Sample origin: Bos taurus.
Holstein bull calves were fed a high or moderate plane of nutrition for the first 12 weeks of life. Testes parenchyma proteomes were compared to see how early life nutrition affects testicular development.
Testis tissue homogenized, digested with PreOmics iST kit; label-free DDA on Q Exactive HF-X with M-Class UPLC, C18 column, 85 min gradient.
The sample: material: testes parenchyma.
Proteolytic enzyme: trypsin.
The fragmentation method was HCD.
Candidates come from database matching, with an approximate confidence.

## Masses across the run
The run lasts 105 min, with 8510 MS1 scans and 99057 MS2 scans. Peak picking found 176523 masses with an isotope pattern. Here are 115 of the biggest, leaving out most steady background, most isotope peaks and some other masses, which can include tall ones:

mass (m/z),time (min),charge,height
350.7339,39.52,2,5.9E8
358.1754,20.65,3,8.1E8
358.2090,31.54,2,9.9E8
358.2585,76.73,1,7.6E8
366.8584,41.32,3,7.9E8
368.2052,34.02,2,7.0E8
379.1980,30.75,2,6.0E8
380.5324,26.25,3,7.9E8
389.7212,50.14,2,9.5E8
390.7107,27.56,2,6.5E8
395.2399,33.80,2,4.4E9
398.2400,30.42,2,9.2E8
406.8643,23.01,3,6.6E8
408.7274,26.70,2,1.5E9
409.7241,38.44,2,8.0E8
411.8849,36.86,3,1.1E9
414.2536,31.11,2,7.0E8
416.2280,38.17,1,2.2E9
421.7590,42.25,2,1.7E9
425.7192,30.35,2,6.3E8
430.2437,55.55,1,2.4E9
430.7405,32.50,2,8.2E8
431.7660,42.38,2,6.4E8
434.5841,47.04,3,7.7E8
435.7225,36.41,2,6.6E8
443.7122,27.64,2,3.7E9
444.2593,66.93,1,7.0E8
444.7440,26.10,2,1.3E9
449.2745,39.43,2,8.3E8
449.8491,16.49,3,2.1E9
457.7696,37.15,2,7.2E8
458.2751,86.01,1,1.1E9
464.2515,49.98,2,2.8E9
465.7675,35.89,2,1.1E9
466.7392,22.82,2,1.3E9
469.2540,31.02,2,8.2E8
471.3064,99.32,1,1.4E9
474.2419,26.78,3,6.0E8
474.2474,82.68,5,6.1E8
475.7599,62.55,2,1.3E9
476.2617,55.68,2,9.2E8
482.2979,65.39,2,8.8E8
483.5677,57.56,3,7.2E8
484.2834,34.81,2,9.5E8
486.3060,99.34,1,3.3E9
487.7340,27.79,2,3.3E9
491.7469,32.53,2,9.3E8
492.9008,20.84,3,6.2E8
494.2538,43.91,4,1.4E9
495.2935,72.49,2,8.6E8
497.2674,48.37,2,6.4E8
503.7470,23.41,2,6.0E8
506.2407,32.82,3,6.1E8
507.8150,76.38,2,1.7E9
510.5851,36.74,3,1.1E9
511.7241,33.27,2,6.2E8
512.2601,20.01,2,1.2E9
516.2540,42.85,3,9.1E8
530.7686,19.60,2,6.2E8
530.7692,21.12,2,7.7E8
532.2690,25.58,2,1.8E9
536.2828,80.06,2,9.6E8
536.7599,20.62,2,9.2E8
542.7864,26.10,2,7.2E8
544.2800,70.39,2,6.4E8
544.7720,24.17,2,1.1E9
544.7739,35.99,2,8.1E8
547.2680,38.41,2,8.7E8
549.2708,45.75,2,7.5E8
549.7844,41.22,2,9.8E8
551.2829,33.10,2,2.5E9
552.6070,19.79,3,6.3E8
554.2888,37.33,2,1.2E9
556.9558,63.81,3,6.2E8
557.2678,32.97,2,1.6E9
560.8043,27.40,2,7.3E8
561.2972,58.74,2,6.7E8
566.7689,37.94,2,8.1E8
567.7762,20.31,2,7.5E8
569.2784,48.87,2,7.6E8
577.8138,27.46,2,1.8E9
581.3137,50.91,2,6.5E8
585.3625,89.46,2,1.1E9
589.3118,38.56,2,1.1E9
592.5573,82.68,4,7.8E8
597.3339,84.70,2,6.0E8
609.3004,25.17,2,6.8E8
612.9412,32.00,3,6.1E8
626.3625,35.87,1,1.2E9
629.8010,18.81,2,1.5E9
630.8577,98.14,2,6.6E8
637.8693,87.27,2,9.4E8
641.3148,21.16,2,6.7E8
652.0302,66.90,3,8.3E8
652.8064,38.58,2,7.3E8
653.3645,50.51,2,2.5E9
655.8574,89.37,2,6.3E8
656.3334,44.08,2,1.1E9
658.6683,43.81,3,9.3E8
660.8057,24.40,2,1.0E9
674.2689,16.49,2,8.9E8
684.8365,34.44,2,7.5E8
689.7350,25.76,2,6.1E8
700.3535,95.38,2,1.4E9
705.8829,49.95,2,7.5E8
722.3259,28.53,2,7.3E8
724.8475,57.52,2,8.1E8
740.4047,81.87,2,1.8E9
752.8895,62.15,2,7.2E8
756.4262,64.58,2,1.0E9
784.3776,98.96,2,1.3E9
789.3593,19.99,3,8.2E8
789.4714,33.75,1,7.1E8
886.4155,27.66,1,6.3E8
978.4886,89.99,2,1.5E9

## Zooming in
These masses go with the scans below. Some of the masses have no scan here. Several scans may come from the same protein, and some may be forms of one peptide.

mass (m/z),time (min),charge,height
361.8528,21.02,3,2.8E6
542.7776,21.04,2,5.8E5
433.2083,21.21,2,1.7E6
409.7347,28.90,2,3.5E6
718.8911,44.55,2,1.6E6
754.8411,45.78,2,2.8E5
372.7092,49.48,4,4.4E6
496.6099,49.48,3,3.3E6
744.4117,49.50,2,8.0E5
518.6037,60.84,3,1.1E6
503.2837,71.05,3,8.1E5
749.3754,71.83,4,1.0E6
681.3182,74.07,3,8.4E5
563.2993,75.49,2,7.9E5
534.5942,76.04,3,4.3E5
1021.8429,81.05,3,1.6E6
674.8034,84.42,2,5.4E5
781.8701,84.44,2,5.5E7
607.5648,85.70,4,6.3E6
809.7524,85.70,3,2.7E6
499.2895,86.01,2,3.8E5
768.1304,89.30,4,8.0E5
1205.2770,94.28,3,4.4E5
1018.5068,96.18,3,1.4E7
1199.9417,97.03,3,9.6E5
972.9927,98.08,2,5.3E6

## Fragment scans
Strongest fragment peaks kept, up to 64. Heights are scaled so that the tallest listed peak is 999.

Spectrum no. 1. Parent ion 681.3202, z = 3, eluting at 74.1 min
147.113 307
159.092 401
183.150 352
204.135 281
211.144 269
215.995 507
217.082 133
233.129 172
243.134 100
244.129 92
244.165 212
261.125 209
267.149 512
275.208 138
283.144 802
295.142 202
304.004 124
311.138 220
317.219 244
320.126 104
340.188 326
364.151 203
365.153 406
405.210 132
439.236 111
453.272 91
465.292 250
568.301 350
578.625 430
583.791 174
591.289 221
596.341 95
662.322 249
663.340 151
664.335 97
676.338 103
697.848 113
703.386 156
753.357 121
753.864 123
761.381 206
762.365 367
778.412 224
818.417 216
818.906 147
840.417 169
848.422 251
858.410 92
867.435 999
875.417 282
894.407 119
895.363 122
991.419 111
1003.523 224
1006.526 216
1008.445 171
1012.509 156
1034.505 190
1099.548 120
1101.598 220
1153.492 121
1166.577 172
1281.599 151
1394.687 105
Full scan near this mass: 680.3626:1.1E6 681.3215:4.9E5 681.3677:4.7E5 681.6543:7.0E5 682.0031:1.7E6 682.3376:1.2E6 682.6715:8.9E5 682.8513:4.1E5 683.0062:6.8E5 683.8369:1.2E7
Labelled peaks:
- 159.092: immonium W
- 147.113: y1
- 848.422: y8
- 662.322: y6
- 591.289: y5
- 761.381: y7
- 1034.505: y9
- 1008.445: b9
- 405.210: y4
- 895.363: b8
- 991.419: b9-NH3
- 244.129: y2-NH3
Candidate: QEQAHDDAIWSVAWGSNK
How sure: 90%
Source protein: Superkiller complex protein 8 (SKIC8, Q32LN7)

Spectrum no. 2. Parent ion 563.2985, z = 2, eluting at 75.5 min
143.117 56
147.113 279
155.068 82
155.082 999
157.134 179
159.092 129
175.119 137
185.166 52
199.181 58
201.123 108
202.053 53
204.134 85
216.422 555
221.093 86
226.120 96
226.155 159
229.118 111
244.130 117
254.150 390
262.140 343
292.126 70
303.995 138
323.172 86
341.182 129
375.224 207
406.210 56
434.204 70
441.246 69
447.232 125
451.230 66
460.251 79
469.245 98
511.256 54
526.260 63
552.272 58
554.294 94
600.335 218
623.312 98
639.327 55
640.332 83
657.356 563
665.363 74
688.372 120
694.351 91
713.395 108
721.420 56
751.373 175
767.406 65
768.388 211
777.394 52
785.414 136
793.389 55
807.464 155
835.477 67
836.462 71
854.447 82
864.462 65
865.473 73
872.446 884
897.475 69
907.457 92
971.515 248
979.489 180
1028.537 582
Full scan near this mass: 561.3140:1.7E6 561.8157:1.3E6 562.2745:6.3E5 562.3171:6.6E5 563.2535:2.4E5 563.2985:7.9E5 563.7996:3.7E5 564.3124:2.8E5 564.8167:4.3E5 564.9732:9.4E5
Labelled peaks:
- 155.082: b2
- 872.446: y8
- 1028.537: y10
- 657.356: y6
- 254.150: b3
- 262.140: y2
- 147.113: y1
- 971.515: y9
- 600.335: y5
- 768.388: y7-NH3
- 375.224: y3
- 979.489: b10
- 751.373: b8
- 226.155: a3
- 785.414: y7
- 341.182: b4
- 244.130: y2-H2O
- 229.118: internal ID
- 201.123: internal ID-CO
- 469.245: b5
- 623.312: b7
- 226.120: internal PQ
- 554.294: prec-H2O^2
- 323.172: b4-H2O
- 640.332: y6-NH3
- 836.462: a9
- 441.246: a5
- 451.230: b5-H2O
- 864.462: b9
- 767.406: y7-H2O
- 526.260: b6
Candidate: PGVSQGPQIDK
How sure: 99%
Source protein: Aldehyde dehydrogenase 1A1 (ALDH1A1, P48644)

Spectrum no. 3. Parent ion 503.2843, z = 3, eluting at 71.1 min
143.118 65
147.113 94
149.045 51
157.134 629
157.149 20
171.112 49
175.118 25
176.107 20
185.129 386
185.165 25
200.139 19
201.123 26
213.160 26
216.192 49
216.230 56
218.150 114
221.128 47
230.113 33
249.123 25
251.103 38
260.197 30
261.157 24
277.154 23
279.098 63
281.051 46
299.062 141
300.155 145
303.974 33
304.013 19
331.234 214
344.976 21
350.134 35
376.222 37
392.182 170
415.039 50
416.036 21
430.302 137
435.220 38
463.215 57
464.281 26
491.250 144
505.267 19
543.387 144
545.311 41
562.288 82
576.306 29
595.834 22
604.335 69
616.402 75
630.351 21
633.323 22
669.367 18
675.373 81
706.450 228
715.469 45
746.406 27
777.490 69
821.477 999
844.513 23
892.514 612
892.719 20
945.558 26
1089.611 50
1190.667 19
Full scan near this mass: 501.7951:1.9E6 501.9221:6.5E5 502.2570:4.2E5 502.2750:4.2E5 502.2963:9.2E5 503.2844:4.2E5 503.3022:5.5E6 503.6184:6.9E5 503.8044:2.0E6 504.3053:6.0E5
Labelled peaks:
- 147.113: y1
- 616.402: y5
- 143.118: a2
- 1089.611: y10
- 171.112: b2
- 715.469: y6
- 545.311: y10^2
- 260.197: y2
- 945.558: y8
- 464.281: y8-H2O^2
- 844.513: y7
- 595.834: y11^2
- 1190.667: y11
- 669.367: y12^2
Candidate: VAFTGSTEVGK[Carboxymethyl]LIK
How sure: 35%
Source protein: Aldehyde dehydrogenase 1A1 (ALDH1A1, P48644), if the peptide is right

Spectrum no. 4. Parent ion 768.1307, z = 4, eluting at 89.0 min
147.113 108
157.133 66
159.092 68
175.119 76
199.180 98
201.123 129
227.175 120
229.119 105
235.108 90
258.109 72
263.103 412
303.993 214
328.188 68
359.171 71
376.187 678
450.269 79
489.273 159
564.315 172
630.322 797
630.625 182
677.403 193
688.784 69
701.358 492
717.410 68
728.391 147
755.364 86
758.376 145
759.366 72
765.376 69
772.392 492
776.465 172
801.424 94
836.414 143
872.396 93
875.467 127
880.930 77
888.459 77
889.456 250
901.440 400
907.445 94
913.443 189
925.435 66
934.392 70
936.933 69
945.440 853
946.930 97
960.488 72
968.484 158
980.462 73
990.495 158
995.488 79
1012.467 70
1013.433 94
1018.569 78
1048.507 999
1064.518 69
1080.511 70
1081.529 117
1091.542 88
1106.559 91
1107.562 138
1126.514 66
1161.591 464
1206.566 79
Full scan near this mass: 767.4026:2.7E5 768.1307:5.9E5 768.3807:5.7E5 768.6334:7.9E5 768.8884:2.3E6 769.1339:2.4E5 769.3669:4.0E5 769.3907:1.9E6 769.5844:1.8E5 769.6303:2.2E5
Labelled peaks:
- 945.440: y19^2
- 772.392: y23^3
- 913.443: y19-CH4SO^2
- 630.625: y19^3
- 564.315: internal PPGVVN
- 968.484: b10
- 147.113: y1
- 755.364: b8
- 450.269: internal PPGVV
- 258.109: b3
- 934.392: y8
- 936.933: y19-NH3^2
Candidate: EAGFPPGVVNIVPGYGPTAGAAISSHM[Oxidation]DVDK
How sure: 60%
Source protein: Aldehyde dehydrogenase 1A1 (ALDH1A1, P48644), if the peptide is right
Apparently also in the isolation window: GTSVDGHSLASSNTDFAFSLYK (3+), giving y7 875.467, b10 925.435, y8 990.495, b11 1012.467, y9 1091.542

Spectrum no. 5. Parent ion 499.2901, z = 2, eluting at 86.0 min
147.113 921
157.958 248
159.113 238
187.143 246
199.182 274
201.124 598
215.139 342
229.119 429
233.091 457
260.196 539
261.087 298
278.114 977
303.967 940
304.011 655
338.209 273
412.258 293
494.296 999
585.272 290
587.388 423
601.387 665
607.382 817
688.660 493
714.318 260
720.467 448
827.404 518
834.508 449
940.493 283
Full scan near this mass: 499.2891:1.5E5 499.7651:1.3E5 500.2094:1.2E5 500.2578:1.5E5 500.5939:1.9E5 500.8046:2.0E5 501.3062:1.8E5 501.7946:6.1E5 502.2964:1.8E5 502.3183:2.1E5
Labelled peaks:
- 494.296: y4
- 278.114: b2
- 147.113: y1
- 607.382: y5
- 260.196: y2
- 834.508: y7
- 720.467: y6
- 261.087: b2-NH3
- 412.258: internal NLLA
Candidate: YNLLAYIK
How sure: 99%
Source protein: Interferon induced protein with tetratricopeptide repeats 3 (IFIT3, A0A3Q1LN59)

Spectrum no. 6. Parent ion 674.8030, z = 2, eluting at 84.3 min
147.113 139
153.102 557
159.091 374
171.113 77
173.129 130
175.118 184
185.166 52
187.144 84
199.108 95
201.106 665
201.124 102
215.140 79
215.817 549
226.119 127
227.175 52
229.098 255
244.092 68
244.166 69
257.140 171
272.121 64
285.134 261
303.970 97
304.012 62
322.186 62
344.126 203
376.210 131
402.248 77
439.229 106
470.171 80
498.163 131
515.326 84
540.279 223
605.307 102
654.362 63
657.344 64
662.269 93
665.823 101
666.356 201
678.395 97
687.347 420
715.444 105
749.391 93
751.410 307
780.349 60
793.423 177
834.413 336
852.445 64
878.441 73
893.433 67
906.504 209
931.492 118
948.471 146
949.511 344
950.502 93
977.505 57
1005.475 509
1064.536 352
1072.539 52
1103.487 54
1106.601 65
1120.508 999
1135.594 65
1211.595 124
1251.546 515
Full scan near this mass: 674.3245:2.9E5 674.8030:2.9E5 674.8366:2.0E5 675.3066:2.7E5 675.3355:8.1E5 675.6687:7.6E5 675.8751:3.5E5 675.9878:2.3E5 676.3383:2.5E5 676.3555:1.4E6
Labelled peaks:
- 1120.508: y9
- 201.106: a2
- 1251.546: y10
- 1005.475: y8
- 687.347: y5
- 834.413: y6
- 229.098: b2
- 540.279: y4
- 344.126: b3
- 175.118: y1
- 948.471: y7
- 498.163: b5-NH3
- 439.229: y3
- 662.269: b6
- 1103.487: y9-NH3
Candidate: PMDGNFFTYTR
How sure: 99%
Source protein: Aldehyde dehydrogenase 1A1 (ALDH1A1, P48644)

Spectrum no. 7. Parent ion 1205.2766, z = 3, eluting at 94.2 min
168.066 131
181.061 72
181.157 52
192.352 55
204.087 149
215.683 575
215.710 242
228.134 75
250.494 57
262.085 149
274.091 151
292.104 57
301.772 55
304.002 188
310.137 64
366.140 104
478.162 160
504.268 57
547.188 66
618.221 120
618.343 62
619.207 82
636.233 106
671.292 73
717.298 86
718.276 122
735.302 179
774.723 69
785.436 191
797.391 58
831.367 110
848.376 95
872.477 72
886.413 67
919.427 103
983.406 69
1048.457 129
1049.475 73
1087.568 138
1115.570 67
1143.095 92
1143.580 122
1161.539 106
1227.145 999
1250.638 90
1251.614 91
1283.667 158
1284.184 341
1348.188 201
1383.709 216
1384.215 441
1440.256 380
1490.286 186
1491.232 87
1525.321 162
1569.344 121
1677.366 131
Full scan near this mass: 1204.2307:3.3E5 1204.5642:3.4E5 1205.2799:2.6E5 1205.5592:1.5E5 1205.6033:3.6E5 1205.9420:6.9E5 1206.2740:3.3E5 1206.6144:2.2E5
Labelled peaks:
- 1227.145: y23^2
- 1384.215: y26^2 iso1
- 1440.256: y27^2
- 1383.709: y26^2
- 1348.188: y25^2
- 785.436: y7
- 735.302: b7
- 1525.321: y29^2
- 478.162: b4
- 1283.667: y24^2
- 262.085: b2
- 1087.568: y10
- 1048.457: b10
- 718.276: b7-NH3
- 618.221: b6-H2O
- 831.367: b8-NH3
- 1161.539: b11
- 636.233: b6
- 919.427: b9
- 848.376: b8
- 1143.095: y21^2
- 1250.638: y11
- 717.298: b7-H2O
- 619.207: b6-NH3
- 228.134: internal VQ
- 872.477: y8
- 547.188: b5-H2O
- 504.268: y4
Candidate: NM[Oxidation]DTSAVLAEIPAGPGREPVQTLYSQSPALELDK
How sure: 90%
Source protein: Nuclear receptor-binding protein (NRBP1, A0AAA9S957)

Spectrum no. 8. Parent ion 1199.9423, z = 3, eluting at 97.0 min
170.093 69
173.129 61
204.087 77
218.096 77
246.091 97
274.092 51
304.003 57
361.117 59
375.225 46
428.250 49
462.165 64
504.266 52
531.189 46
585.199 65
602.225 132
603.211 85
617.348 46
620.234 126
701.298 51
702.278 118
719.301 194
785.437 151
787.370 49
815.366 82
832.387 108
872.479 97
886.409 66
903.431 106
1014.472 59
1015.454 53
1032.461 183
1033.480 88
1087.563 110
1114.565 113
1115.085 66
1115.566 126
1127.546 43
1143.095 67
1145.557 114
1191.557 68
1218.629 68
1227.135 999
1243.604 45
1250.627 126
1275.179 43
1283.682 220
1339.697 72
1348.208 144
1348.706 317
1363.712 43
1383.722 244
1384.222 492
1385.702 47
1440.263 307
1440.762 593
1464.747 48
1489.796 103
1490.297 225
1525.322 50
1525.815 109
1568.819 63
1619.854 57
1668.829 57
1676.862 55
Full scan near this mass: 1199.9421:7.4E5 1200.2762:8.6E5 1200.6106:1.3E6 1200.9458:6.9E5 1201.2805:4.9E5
Against scan 7, the neutral mass is about 16.00 Da lighter. Recurring here: that scan's y11, y21^2, y23^2, y24^2, y25^2, y26^2, y27^2 and y29^2. Moved by the same mass: that scan's b4 to 462.165, b6 to 620.234, b7 to 719.301, b8 to 832.387, b9 to 903.431.
Labelled peaks:
- 1227.135: y23^2
- 1440.762: y27^2 iso1
- 1384.222: y26^2 iso1
- 1348.706: y25^2 iso1
- 1440.263: y27^2
- 1383.722: y26^2
- 1490.297: y28^2 iso1
- 1283.682: y24^2
- 719.301: b7
- 1032.461: b10
- 785.437: y7
- 1348.208: y25^2
- 602.225: b6-H2O
- 1250.627: y11
- 620.234: b6
- 702.278: b7-NH3
- 1145.557: b11
- 1114.565: y20^2
- 1087.563: y10
- 1525.815: y29^2 iso1
- 832.387: b8
- 903.431: b9
- 1489.796: y28^2
- 872.479: y8
- 246.091: b2
- 603.211: b6-NH3
- 815.366: b8-NH3
- 218.096: a2
- 1339.697: y25-NH3^2
- 1218.629: y23-NH3^2
- 1143.095: y21^2
- 886.409: b9-NH3
- 462.165: b4
- 1568.819: y30^2
- 361.117: b3
- 1668.829: b32^2
- 1676.862: y32^2
- 1015.454: b10-NH3
- 504.266: y4
- 701.298: b7-H2O
- 1525.322: y29^2
- 1464.747: y13
- 375.225: y3
- 531.189: b5-H2O
- 617.348: y5
- 1275.179: y24-NH3^2
- 1127.546: b11-H2O
- 1363.712: y12
Candidate: NMDTSAVLAEIPAGPGREPVQTLYSQSPALELDK
How sure: 99%
Source protein: Nuclear receptor-binding protein (NRBP1, A0AAA9S957)

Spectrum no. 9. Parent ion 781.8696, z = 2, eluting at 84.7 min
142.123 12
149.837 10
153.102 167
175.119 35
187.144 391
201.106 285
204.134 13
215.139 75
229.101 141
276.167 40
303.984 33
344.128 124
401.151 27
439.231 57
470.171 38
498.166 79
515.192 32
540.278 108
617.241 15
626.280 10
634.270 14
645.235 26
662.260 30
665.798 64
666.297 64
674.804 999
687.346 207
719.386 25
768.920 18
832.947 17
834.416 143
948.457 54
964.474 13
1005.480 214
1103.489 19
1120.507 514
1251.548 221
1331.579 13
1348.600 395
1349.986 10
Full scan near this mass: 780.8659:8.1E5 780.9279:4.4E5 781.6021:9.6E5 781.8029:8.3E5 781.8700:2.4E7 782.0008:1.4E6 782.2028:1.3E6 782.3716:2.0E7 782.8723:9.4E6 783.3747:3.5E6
Against scan 6, this peptide measures about 214.13 Da heavier. The two peak together, so the shorter may have broken off the longer in the ion source. Recurring here: that scan's y3, y4, y5, y6, y7, y8, y9 and y10.
Labelled peaks:
- 674.804: y11^2
- 1120.507: y9
- 1348.600: y11
- 187.144: a2
- 201.106: internal PM-CO
- 1251.548: y10
- 1005.480: y8
- 687.346: y5
- 834.416: y6
- 229.101: internal PM
- 344.128: internal PMD
- 540.278: y4
- 215.139: b2
- 666.297: y11-NH3^2
- 665.798: y11-H2O^2
- 439.231: y3
- 948.457: y7
- 276.167: y2
- 175.119: y1
- 515.192: internal PMDGN
- 662.260: internal PMDGNF
- 401.151: internal PMDG
- 1103.489: y9-NH3
- 1331.579: y11-NH3
- 626.280: y10^2
Candidate: TIPMDGNFFTYTR
How sure: 99%
Source protein: Aldehyde dehydrogenase 1A1 (ALDH1A1, P48644)

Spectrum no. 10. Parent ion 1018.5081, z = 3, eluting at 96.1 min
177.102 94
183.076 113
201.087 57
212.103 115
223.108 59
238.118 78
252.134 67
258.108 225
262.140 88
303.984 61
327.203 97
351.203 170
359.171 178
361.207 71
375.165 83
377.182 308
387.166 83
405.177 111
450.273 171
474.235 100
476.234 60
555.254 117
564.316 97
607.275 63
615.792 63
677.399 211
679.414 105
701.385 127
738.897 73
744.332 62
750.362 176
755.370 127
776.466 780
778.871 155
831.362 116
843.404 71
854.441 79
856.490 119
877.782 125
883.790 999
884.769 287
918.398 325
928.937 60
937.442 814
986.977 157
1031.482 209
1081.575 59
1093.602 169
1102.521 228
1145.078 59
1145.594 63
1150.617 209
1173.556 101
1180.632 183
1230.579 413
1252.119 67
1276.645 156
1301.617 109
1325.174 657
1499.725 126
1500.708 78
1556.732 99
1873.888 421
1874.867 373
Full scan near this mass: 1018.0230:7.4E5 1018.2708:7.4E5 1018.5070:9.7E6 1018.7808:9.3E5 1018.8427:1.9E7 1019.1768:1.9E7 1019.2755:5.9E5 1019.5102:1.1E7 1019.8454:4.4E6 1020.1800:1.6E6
Labelled peaks:
- 937.442: y19^2
- 1325.174: y27^2
- 1873.888: y19
- 1230.579: y12
- 918.398: y8
- 377.182: a4
- 1102.521: y10
- 258.108: b3
- 1031.482: y9
- 1180.632: b12
- 750.362: y15^2
- 450.273: internal PPGVV
- 351.203: internal PPGV
- 986.977: y20^2
- 1276.645: y26^2
- 778.871: y16^2
- 755.370: b8
- 1499.725: y15
- 831.362: y7
- 183.076: b2-H2O
- 405.177: b4
- 1301.617: y13
- 1173.556: y11
- 1556.732: y16
- 564.316: internal PPGVVN
- 327.203: internal VNI
- 262.140: y2
- 375.165: internal PGYG
- 387.166: b4-H2O
- 854.441: b9
- 361.207: y3
- 252.134: internal PPG
- 615.792: y12^2
- 607.275: y5
- 744.332: y6
- 476.234: y4
- 1081.575: b11
- 201.087: b2
Candidate: EAGFPPGVVNIVPGYGPTAGAAISSHMDVDK
How sure: 99%
Source protein: Aldehyde dehydrogenase 1A1 (ALDH1A1, P48644)

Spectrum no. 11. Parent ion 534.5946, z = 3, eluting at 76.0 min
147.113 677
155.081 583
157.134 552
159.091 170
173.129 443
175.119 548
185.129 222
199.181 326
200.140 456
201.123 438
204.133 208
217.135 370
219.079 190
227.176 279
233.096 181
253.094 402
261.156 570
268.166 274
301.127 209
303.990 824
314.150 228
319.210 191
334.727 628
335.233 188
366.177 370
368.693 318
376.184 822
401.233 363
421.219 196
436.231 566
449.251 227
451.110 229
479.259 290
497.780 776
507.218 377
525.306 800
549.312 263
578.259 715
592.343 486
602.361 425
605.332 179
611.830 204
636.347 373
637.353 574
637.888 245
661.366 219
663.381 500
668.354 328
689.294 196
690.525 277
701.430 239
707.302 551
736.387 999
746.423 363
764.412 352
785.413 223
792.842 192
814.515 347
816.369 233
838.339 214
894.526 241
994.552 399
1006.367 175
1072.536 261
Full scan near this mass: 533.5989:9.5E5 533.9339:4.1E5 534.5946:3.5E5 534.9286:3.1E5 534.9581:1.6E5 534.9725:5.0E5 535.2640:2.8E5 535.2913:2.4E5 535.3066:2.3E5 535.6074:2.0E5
Labelled peaks:
- 376.184: y4
- 578.259: y6
- 147.113: y1
- 261.156: y3
- 707.302: y7
- 663.381: b6
- 592.343: b5
- 253.094: b2
- 507.218: y5
- 366.177: b3
- 746.423: b7-H2O
- 479.259: b4
- 838.339: y8
- 204.133: y2
- 689.294: y7-H2O
Candidate: DHLLLATMEAMN[Deamidated]GGK
How sure: 99%
Source protein: Aldehyde dehydrogenase 1A1 (ALDH1A1, P48644)

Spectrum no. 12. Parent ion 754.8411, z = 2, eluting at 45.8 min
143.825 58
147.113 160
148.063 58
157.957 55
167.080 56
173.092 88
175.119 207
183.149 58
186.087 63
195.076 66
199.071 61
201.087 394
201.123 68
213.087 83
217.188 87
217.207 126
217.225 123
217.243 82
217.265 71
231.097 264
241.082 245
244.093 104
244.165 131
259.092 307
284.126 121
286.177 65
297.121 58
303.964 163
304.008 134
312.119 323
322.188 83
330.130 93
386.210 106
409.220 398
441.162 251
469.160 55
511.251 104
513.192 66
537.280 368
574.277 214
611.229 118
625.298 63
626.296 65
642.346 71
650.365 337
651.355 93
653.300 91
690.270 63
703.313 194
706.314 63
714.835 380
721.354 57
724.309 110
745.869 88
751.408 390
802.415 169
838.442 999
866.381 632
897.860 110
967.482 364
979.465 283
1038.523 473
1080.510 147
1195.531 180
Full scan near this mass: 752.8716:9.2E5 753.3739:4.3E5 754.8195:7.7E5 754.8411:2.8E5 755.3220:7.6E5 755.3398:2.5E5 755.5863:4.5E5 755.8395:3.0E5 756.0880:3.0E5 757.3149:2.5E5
Labelled peaks:
- 866.381: y8
- 979.465: y9
- 574.277: y6
- 175.119: y1
- 703.313: y7
- 1195.531: y11
- 1080.510: y10
- 386.210: y4
- 653.300: y12-H2O^2
- 513.192: b5-NH3
- 625.298: b6-H2O
- 186.087: b2
- 297.121: b3-NH3
Candidate: ANQDTIYEGMGGPR
How sure: 99%
Source protein: Collagen type V alpha 1 chain (COL5A1, G3MZI7)

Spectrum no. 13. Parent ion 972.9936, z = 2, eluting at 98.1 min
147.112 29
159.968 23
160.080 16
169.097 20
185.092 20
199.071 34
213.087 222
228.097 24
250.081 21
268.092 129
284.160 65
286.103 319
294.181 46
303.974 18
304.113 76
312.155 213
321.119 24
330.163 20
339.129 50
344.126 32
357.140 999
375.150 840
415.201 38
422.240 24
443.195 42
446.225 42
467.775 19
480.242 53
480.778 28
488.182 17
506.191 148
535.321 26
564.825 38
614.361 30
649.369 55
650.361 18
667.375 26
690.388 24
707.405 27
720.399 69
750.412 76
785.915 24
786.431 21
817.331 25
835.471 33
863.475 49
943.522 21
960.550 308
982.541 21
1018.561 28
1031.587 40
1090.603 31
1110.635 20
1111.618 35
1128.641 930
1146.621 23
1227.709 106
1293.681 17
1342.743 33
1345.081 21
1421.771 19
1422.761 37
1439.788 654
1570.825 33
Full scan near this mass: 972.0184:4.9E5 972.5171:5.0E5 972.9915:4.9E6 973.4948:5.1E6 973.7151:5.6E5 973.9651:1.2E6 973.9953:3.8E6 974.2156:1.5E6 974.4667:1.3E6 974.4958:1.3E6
Labelled peaks:
- 357.140: b4-H2O
- 1128.641: y10
- 375.150: b4
- 1439.788: y13
- 286.103: b3-H2O
- 960.550: y8
- 213.087: internal PD
- 312.155: internal PDV
- 506.191: b5
- 1227.709: y11
- 304.113: b3
- 750.412: y6
- 720.399: y13^2
- 649.369: y5
- 480.242: internal PDVPA
- 294.181: y2
- 443.195: internal MPDV
- 1031.587: y9
- 564.825: y10^2
- 1422.761: y13-NH3
- 1111.618: y10-NH3
- 199.071: b2-H2O
- 1342.743: y12
- 1570.825: y14
- 344.126: internal MPD
- 614.361: y11^2
- 147.112: y1
- 535.321: y4
- 667.375: internal PLTNLQ
- 817.331: b8
- 785.915: y14^2
- 422.240: y3
- 943.522: y8-NH3
- 185.092: internal PD-CO
- 169.097: internal PA
- 1110.635: y10-H2O
- 1421.771: y13-H2O
- 488.182: b5-H2O
Candidate: [Acetyl]-SSSAMPDVPAPLTNLQFK
How sure: 99%
Source protein: Aldehyde dehydrogenase 1A1 (ALDH1A1, P48644)

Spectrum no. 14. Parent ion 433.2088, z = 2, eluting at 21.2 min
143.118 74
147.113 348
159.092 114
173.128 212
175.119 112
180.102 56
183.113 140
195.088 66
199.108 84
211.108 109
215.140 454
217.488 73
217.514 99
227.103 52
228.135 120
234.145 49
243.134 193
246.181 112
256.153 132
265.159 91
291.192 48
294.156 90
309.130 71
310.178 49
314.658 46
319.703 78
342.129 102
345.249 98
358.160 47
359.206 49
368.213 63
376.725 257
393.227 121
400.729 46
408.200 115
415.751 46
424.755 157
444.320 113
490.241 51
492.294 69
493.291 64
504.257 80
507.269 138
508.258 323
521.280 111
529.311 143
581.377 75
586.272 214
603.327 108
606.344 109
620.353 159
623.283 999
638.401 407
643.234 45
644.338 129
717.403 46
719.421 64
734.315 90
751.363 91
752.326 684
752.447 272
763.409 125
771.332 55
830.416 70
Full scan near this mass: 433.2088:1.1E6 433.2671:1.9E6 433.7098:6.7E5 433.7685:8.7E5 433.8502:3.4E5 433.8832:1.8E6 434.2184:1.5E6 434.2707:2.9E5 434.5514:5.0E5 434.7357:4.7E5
Labelled peaks:
- 623.283: y5
- 752.326: y6
- 215.140: a2
- 508.258: y4
- 243.134: b2
- 175.119: y1
- 734.315: y6-H2O
- 490.241: y4-H2O
- 359.206: y3-H2O
- 358.160: b3
Candidate: IEDMTTR
How sure: 90%
Source protein: Uncharacterized protein (IFI16, A0A3Q1MUY5)
Apparently also in the isolation window: LNGHVVVK (2+), giving y1 147.113, b2 228.135, y2 246.181, y3 345.249, y4 444.320, b5 521.280, y5 581.377, b6 620.353, y6 638.401, b7 719.421, y7 752.447

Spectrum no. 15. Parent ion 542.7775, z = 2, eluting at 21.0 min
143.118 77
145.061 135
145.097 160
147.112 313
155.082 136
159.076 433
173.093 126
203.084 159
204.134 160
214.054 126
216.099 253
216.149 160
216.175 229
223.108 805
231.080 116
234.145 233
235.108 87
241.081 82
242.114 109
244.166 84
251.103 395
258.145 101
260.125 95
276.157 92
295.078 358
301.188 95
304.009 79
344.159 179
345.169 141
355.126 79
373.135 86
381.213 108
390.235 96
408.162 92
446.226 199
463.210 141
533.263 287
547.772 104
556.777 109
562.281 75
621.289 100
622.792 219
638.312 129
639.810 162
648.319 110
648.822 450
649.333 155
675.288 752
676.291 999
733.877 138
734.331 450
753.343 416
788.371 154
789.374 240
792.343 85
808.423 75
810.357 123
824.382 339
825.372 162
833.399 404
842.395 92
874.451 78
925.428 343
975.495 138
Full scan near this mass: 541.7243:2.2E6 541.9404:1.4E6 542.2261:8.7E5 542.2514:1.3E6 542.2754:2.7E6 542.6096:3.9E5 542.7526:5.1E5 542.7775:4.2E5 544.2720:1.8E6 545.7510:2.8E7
Labelled peaks:
- 147.112: y1
- 533.263: prec-H2O^2
- 204.134: y2
- 390.235: y4
- 373.135: b3
- 241.081: b2-H2O
- 355.126: b3-H2O
- 808.423: y8-NH3
Candidate: EENAHLSVGK selected as M+1
How sure: 35%
Source protein: Uncharacterized protein (IFI16, A0A3Q1MUY5), if the peptide is right

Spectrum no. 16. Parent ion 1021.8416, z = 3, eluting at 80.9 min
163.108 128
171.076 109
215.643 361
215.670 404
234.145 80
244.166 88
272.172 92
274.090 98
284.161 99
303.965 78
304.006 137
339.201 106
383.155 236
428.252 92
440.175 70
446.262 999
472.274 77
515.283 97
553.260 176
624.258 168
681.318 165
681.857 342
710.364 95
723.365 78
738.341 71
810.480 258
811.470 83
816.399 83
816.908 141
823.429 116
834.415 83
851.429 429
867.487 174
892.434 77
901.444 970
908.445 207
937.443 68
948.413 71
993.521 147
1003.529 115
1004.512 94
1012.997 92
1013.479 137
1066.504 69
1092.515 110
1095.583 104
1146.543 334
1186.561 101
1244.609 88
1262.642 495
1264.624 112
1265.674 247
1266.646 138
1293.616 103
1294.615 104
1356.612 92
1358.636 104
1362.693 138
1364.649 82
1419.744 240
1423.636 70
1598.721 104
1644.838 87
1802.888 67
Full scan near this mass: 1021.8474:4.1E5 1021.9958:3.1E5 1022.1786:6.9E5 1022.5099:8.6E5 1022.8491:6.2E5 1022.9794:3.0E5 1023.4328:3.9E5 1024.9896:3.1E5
Labelled peaks:
- 901.444: y19^2
- 1262.642: b14
- 851.429: b9
- 681.857: y14^2
- 810.480: y8
- 1265.674: y13
- 1419.744: y15
- 383.155: internal P[Oxidation]GPD
- 908.445: b10
- 553.260: internal P[Oxidation]GPVGE
- 867.487: y9
- 816.908: y17^2 iso1
- 1362.693: y14
- 1013.479: y22-NH3^2
- 823.429: a9
- 1003.529: b11-H2O
- 171.076: internal P[Oxidation]G
- 1358.636: b15-NH3
- 1095.583: y11
- 284.161: b3
- 710.364: y15^2
- 1004.512: b11-NH3
- 1012.997: y22-H2O^2
- 1244.609: b14-H2O
- 816.399: y17^2
- 834.415: b9-NH3
- 723.365: b8
- 892.434: y19-H2O^2
- 440.175: internal P[Oxidation]GPDG
Candidate: GIP[Oxidation]GPVGEQGLP[Oxidation]GAP[Oxidation]GPDGPP[Oxidation]GPMGPP[Oxidation]GLP[Oxidation]GLK
How sure: 35%
Source protein: Collagen type V alpha 1 chain (COL5A1, G3MZI7), if the peptide is right

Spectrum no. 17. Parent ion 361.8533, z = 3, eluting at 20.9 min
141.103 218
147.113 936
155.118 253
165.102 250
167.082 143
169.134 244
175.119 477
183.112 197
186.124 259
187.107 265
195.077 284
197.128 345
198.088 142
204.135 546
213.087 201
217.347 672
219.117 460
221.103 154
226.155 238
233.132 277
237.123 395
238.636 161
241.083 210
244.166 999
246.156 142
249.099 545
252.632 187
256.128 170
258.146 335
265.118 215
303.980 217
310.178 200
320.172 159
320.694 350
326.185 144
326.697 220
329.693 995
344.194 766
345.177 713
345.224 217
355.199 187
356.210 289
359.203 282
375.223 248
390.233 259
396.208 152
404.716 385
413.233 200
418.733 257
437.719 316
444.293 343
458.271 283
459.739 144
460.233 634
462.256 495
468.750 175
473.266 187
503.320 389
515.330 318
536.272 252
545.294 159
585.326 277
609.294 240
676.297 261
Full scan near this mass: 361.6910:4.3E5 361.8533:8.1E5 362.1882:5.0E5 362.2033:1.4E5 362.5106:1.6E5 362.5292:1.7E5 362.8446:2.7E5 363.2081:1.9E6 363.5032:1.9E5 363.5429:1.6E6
Labelled peaks:
- 147.113: y1
- 204.135: y2
- 503.320: y5
- 404.716: y8-NH3^2
- 320.694: y6^2
- 356.210: y7^2
- 187.107: y2-NH3
- 186.124: y2-H2O
- 390.233: y4
- 241.083: b2-H2O
- 413.233: y8^2
- 468.750: y9-H2O^2
Candidate: EENAHLSVGK
How sure: 99%
Source protein: Uncharacterized protein (IFI16, A0A3Q1MUY5)

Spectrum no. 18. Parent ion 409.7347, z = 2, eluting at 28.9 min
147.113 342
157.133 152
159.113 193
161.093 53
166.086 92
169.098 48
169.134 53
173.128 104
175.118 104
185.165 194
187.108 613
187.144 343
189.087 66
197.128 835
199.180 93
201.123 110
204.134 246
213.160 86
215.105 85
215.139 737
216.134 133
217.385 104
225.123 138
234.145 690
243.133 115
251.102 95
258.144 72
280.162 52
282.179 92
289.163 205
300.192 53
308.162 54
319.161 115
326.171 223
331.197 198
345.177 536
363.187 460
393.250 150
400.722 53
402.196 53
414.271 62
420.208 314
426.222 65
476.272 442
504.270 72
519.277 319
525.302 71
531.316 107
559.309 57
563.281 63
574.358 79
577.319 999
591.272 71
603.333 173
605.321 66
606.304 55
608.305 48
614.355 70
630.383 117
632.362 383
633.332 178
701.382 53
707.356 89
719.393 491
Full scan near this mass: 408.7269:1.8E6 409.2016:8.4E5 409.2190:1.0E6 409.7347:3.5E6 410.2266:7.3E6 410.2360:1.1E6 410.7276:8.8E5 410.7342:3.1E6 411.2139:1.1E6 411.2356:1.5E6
Labelled peaks:
- 187.108: b2
- 719.393: y7
- 632.362: y6
- 147.113: y1
- 519.277: y5
- 420.208: y4
- 204.134: y2
- 159.113: a2
- 319.161: y3
- 282.179: b3-H2O
- 614.355: y6-H2O
- 701.382: y7-H2O
- 402.196: y4-H2O
- 300.192: b3
- 169.098: b2-H2O
Candidate: VSLVTDGK
How sure: 99%
Source protein: E3 ubiquitin-protein ligase ZFP91 (ZFP91, F1MV04)

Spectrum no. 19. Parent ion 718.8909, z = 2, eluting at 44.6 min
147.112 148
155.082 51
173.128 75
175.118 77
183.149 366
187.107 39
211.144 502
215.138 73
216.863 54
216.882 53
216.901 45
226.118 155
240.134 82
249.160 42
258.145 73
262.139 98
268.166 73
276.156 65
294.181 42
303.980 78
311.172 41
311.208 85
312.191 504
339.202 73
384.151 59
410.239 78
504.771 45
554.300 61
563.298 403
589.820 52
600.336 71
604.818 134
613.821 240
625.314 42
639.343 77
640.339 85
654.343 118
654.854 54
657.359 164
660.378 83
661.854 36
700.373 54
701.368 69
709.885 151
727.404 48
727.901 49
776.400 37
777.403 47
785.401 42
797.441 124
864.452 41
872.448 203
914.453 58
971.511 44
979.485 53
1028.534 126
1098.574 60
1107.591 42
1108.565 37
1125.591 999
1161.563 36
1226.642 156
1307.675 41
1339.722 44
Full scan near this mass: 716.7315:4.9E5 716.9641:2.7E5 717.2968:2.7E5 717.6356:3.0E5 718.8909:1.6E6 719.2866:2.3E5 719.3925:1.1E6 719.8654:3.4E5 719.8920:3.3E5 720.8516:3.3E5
Relative to scan 2, this peptide measures about 311.18 Da heavier. Shared peaks include scan 2's y1, y2, y5, y6, y8, y9 and y10.
Labelled peaks:
- 1125.591: y11
- 312.191: b3
- 211.144: b2
- 563.298: y11^2
- 183.149: a2
- 613.821: y12^2
- 872.448: y8
- 657.359: y6
- 1226.642: y12
- 226.118: internal PQ
- 709.885: prec-H2O^2
- 147.112: y1
- 604.818: y12-H2O^2
- 1028.534: y10
- 262.139: y2
- 639.343: y6-H2O
- 339.202: internal PQI
- 215.138: internal LT
- 600.336: y5
- 155.082: internal PG
- 1339.722: y13
- 971.511: y9
- 294.181: b3-H2O
- 187.107: internal VS
- 1108.565: y11-NH3
- 661.854: y13-NH3^2
Candidate: PLTPGVSQGPQIDK
How sure: 99%
Source protein: Aldehyde dehydrogenase 1A1 (ALDH1A1, P48644)

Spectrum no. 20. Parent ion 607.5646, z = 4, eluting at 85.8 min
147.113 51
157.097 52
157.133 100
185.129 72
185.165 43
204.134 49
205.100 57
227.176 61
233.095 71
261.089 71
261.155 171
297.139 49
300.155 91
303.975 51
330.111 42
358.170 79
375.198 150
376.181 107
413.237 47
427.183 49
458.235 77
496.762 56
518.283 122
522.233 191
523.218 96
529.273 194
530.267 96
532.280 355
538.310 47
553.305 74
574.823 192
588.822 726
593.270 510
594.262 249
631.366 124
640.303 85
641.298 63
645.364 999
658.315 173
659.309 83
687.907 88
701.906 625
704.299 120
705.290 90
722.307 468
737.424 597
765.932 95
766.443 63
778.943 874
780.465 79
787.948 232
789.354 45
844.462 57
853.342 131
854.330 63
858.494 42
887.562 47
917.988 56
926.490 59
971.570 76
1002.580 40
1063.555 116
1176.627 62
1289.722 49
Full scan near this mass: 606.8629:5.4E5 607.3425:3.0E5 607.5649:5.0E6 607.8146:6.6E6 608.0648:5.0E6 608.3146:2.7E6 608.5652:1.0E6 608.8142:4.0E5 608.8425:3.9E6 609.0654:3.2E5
Relative to scan 11, this peptide measures about 825.47 Da heavier. Recurring here: that scan's y1, y2 and y3.
Labelled peaks:
- 645.364: b11^2
- 778.943: b14-H2O^2
- 588.822: b10^2
- 701.906: b12^2
- 737.424: b13^2
- 593.270: y6
- 722.307: y7
- 532.280: b9^2
- 787.948: b14^2
- 529.273: y6-CH4SO
- 522.233: y5
- 658.315: y7-CH4SO
- 261.155: y3
- 375.198: y4
- 704.299: y7-H2O
- 1063.555: b9
- 157.133: a2
- 300.155: b3
- 705.290: y7-NH3
- 358.170: y4-NH3
- 458.235: y5-CH4SO
- 185.129: b2
- 261.089: internal ME
- 233.095: internal TM
- 1176.627: b10
- 227.176: internal LI
- 926.490: b8
- 205.100: internal TM-CO
- 844.462: b15-H2O^2
- 917.988: b16^2
- 147.113: y1
- 427.183: y8^2
- 204.134: y2
- 297.139: y6^2
- 1289.722: b11
- 413.237: b4
- 789.354: y8-CH4SO
Candidate: LADLIERDHLLLATMEAM[Oxidation]NGGK
How sure: 99%
Source protein: Aldehyde dehydrogenase 1A1 (ALDH1A1, P48644)

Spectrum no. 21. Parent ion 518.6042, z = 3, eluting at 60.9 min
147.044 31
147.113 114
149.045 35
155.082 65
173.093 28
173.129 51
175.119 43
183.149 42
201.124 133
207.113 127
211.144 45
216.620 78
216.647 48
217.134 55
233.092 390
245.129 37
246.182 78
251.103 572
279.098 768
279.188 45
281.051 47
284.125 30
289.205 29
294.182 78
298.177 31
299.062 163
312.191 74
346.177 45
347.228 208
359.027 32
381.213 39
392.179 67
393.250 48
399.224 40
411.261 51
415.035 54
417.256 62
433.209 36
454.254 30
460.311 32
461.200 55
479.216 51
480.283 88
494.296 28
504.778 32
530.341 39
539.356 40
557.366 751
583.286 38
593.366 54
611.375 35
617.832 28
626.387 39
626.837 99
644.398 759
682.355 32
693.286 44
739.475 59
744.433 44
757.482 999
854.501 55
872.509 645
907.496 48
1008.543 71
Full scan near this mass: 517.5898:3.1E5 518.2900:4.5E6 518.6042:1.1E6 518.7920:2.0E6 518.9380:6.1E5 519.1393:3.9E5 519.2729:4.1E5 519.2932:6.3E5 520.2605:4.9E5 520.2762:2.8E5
Labelled peaks:
- 626.837: y11^2
- 1008.543: y9
- 155.082: b2-H2O
- 417.256: y4
- 907.496: y8
- 744.433: y7
- 175.119: y1
- 530.341: y5
- 504.778: y9^2
- 682.355: y12-H2O^2
- 454.254: y8^2
- 284.125: b3-H2O
- 617.832: y11-H2O^2
- 173.093: b2
Candidate: ATEPFTYDVIGGKR
How sure: 90%
Source protein: Uncharacterized protein (IFI16, A0A3Q1MUY5)
Apparently also in the isolation window: YDLSPITVK (2+), giving y1 147.113, y2 246.182, b2 279.098, y3 347.228, b3 392.179, y4 460.311, b4 479.216, y5 557.366, y6 644.398, y7 757.482, y8 872.509

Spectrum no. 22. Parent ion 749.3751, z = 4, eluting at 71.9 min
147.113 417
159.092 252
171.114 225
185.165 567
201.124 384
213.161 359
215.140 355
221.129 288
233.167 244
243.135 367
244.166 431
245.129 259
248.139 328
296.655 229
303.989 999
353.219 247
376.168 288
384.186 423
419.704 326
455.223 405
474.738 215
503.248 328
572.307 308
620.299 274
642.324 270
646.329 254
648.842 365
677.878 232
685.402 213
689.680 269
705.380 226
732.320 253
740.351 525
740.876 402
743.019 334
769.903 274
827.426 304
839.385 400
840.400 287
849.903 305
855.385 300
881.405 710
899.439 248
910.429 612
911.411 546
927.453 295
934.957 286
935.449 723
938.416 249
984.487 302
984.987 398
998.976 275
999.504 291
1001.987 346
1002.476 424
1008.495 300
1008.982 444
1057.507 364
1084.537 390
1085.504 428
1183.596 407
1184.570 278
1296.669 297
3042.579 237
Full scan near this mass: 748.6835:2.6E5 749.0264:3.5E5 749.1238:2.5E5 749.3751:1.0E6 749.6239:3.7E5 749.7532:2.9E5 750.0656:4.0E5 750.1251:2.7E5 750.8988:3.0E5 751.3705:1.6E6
Labelled peaks:
- 910.429: b9-NH3
- 384.186: b7-H2O^2
- 147.113: y1
- 1183.596: y10
- 455.223: b9-H2O^2
- 839.385: b8-NH3
- 984.987: y17^2 iso1
- 1084.537: y9
- 648.842: y11^2
- 248.139: a2
- 419.704: b8-H2O^2
- 984.487: y17^2
- 1008.495: b10-H2O
- 1296.669: y11
- 927.453: b9
- 840.400: b16-H2O^2
- 769.903: y13^2
- 620.299: b6-H2O
- 689.680: y18^3
- 705.380: y12^2
Candidate: QFAGPHFAAVNSNNEIIVTDFHNHSVK selected as M+1
How sure: 70%
Close rivals: QFAGPHFAAVNSNN[Deamidated]EIIVTDFHNHSVK (15%)
Source protein: Tripartite motif-containing protein 2 (TRIM2, A4IF63)

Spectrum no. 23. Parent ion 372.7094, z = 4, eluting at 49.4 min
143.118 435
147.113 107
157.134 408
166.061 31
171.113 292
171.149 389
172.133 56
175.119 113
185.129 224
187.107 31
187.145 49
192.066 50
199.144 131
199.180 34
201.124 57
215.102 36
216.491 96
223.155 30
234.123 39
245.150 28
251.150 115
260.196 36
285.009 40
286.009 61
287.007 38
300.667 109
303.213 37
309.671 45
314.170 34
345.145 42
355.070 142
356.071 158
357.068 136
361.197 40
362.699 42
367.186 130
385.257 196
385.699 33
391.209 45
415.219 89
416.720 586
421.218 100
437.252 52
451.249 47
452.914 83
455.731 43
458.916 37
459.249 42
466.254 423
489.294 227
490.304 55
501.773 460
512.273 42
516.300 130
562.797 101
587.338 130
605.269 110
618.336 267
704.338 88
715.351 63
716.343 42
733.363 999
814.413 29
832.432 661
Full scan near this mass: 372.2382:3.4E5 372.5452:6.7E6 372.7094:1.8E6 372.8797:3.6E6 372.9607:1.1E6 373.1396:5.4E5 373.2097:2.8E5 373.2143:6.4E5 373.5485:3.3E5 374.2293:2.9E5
Labelled peaks:
- 385.257: y3
- 516.300: y4
- 587.338: y5
- 175.119: y1
- 562.797: y10^2
- 421.218: y11^3
- 451.249: b8^2
- 391.209: y7^2
- 455.731: y8^2
- 512.273: y9^2
- 362.699: y6^2
- 459.249: y12^3 iso1
- 458.916: y12^3
- 199.180: a2
Candidate: LLHTLEGHAMPIR
How sure: 90%
Source protein: Superkiller complex protein 8 (SKIC8, Q32LN7)
Apparently also in the isolation window: LAVVDEWRK (3+), giving y1 147.113, b2 185.129, y2 303.213, y3 489.294, y4 618.336, y5 733.363, y6 832.432

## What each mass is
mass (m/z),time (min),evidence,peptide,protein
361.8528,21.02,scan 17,EENAHLSVGK,IFI16
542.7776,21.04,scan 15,EENAHLSVGK selected as M+1 (only a guess),"IFI16, if the peptide is right"
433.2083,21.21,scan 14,IEDMTTR,IFI16
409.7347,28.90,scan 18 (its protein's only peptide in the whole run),VSLVTDGK,ZFP91 (rests on one peptide)
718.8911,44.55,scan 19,PLTPGVSQGPQIDK,ALDH1A1
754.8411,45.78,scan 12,ANQDTIYEGMGGPR,COL5A1
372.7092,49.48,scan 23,LLHTLEGHAMPIR,SKIC8
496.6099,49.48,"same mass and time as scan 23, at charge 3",LLHTLEGHAMPIR,SKIC8
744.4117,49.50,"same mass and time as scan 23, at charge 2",LLHTLEGHAMPIR,SKIC8
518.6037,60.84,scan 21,ATEPFTYDVIGGKR,IFI16
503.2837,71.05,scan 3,VAFTGSTEVGK[Carboxymethyl]LIK (only a guess),"ALDH1A1, if the peptide is right"
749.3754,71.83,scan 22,QFAGPHFAAVNSNNEIIVTDFHNHSVK selected as M+1 (uncertain),TRIM2
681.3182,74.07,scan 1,QEQAHDDAIWSVAWGSNK,SKIC8
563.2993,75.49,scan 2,PGVSQGPQIDK,ALDH1A1
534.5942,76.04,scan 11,DHLLLATMEAMN[Deamidated]GGK,ALDH1A1
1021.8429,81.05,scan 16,GIP[Oxidation]GPVGEQGLP[Oxidation]GAP[Oxidation]GPDGPP[Oxidation]GPMGPP[Oxidation]GLP[Oxidation]GLK (only a guess),"COL5A1, if the peptide is right"
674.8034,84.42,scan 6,PMDGNFFTYTR,ALDH1A1
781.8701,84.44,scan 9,TIPMDGNFFTYTR,ALDH1A1
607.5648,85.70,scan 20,LADLIERDHLLLATMEAM[Oxidation]NGGK,ALDH1A1
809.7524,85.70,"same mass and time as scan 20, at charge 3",LADLIERDHLLLATMEAM[Oxidation]NGGK,ALDH1A1
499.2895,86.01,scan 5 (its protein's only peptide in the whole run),YNLLAYIK,IFIT3 (rests on one peptide)
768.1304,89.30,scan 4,EAGFPPGVVNIVPGYGPTAGAAISSHM[Oxidation]DVDK (uncertain),"ALDH1A1, if the peptide is right"
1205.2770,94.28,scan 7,NM[Oxidation]DTSAVLAEIPAGPGREPVQTLYSQSPALELDK,NRBP1
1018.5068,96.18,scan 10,EAGFPPGVVNIVPGYGPTAGAAISSHMDVDK,ALDH1A1
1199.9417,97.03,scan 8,NMDTSAVLAEIPAGPGREPVQTLYSQSPALELDK,NRBP1
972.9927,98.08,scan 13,[Acetyl]-SSSAMPDVPAPLTNLQFK,ALDH1A1

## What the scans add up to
- Scans 1 and 23: 2 peptides of Superkiller complex protein 8 (SKIC8, Q32LN7). These scans cover residues 11-28 and 182-194 of its 305 residues.
- Scans 2, 6, 9, 10, 11, 13, 19 and 20: 8 peptides of Aldehyde dehydrogenase 1A1 (ALDH1A1, P48644). These scans cover residues 2-19, 92-113, 144-156, 211-241 and 335-348 of its 501 residues. Scans 3 and 4 may belong here too.
- Scans 14, 17 and 21: 3 peptides of Uncharacterized protein (IFI16, A0A3Q1MUY5). These scans cover residues 189-205 and 281-294 of its 467 residues. Scan 15 may belong here too.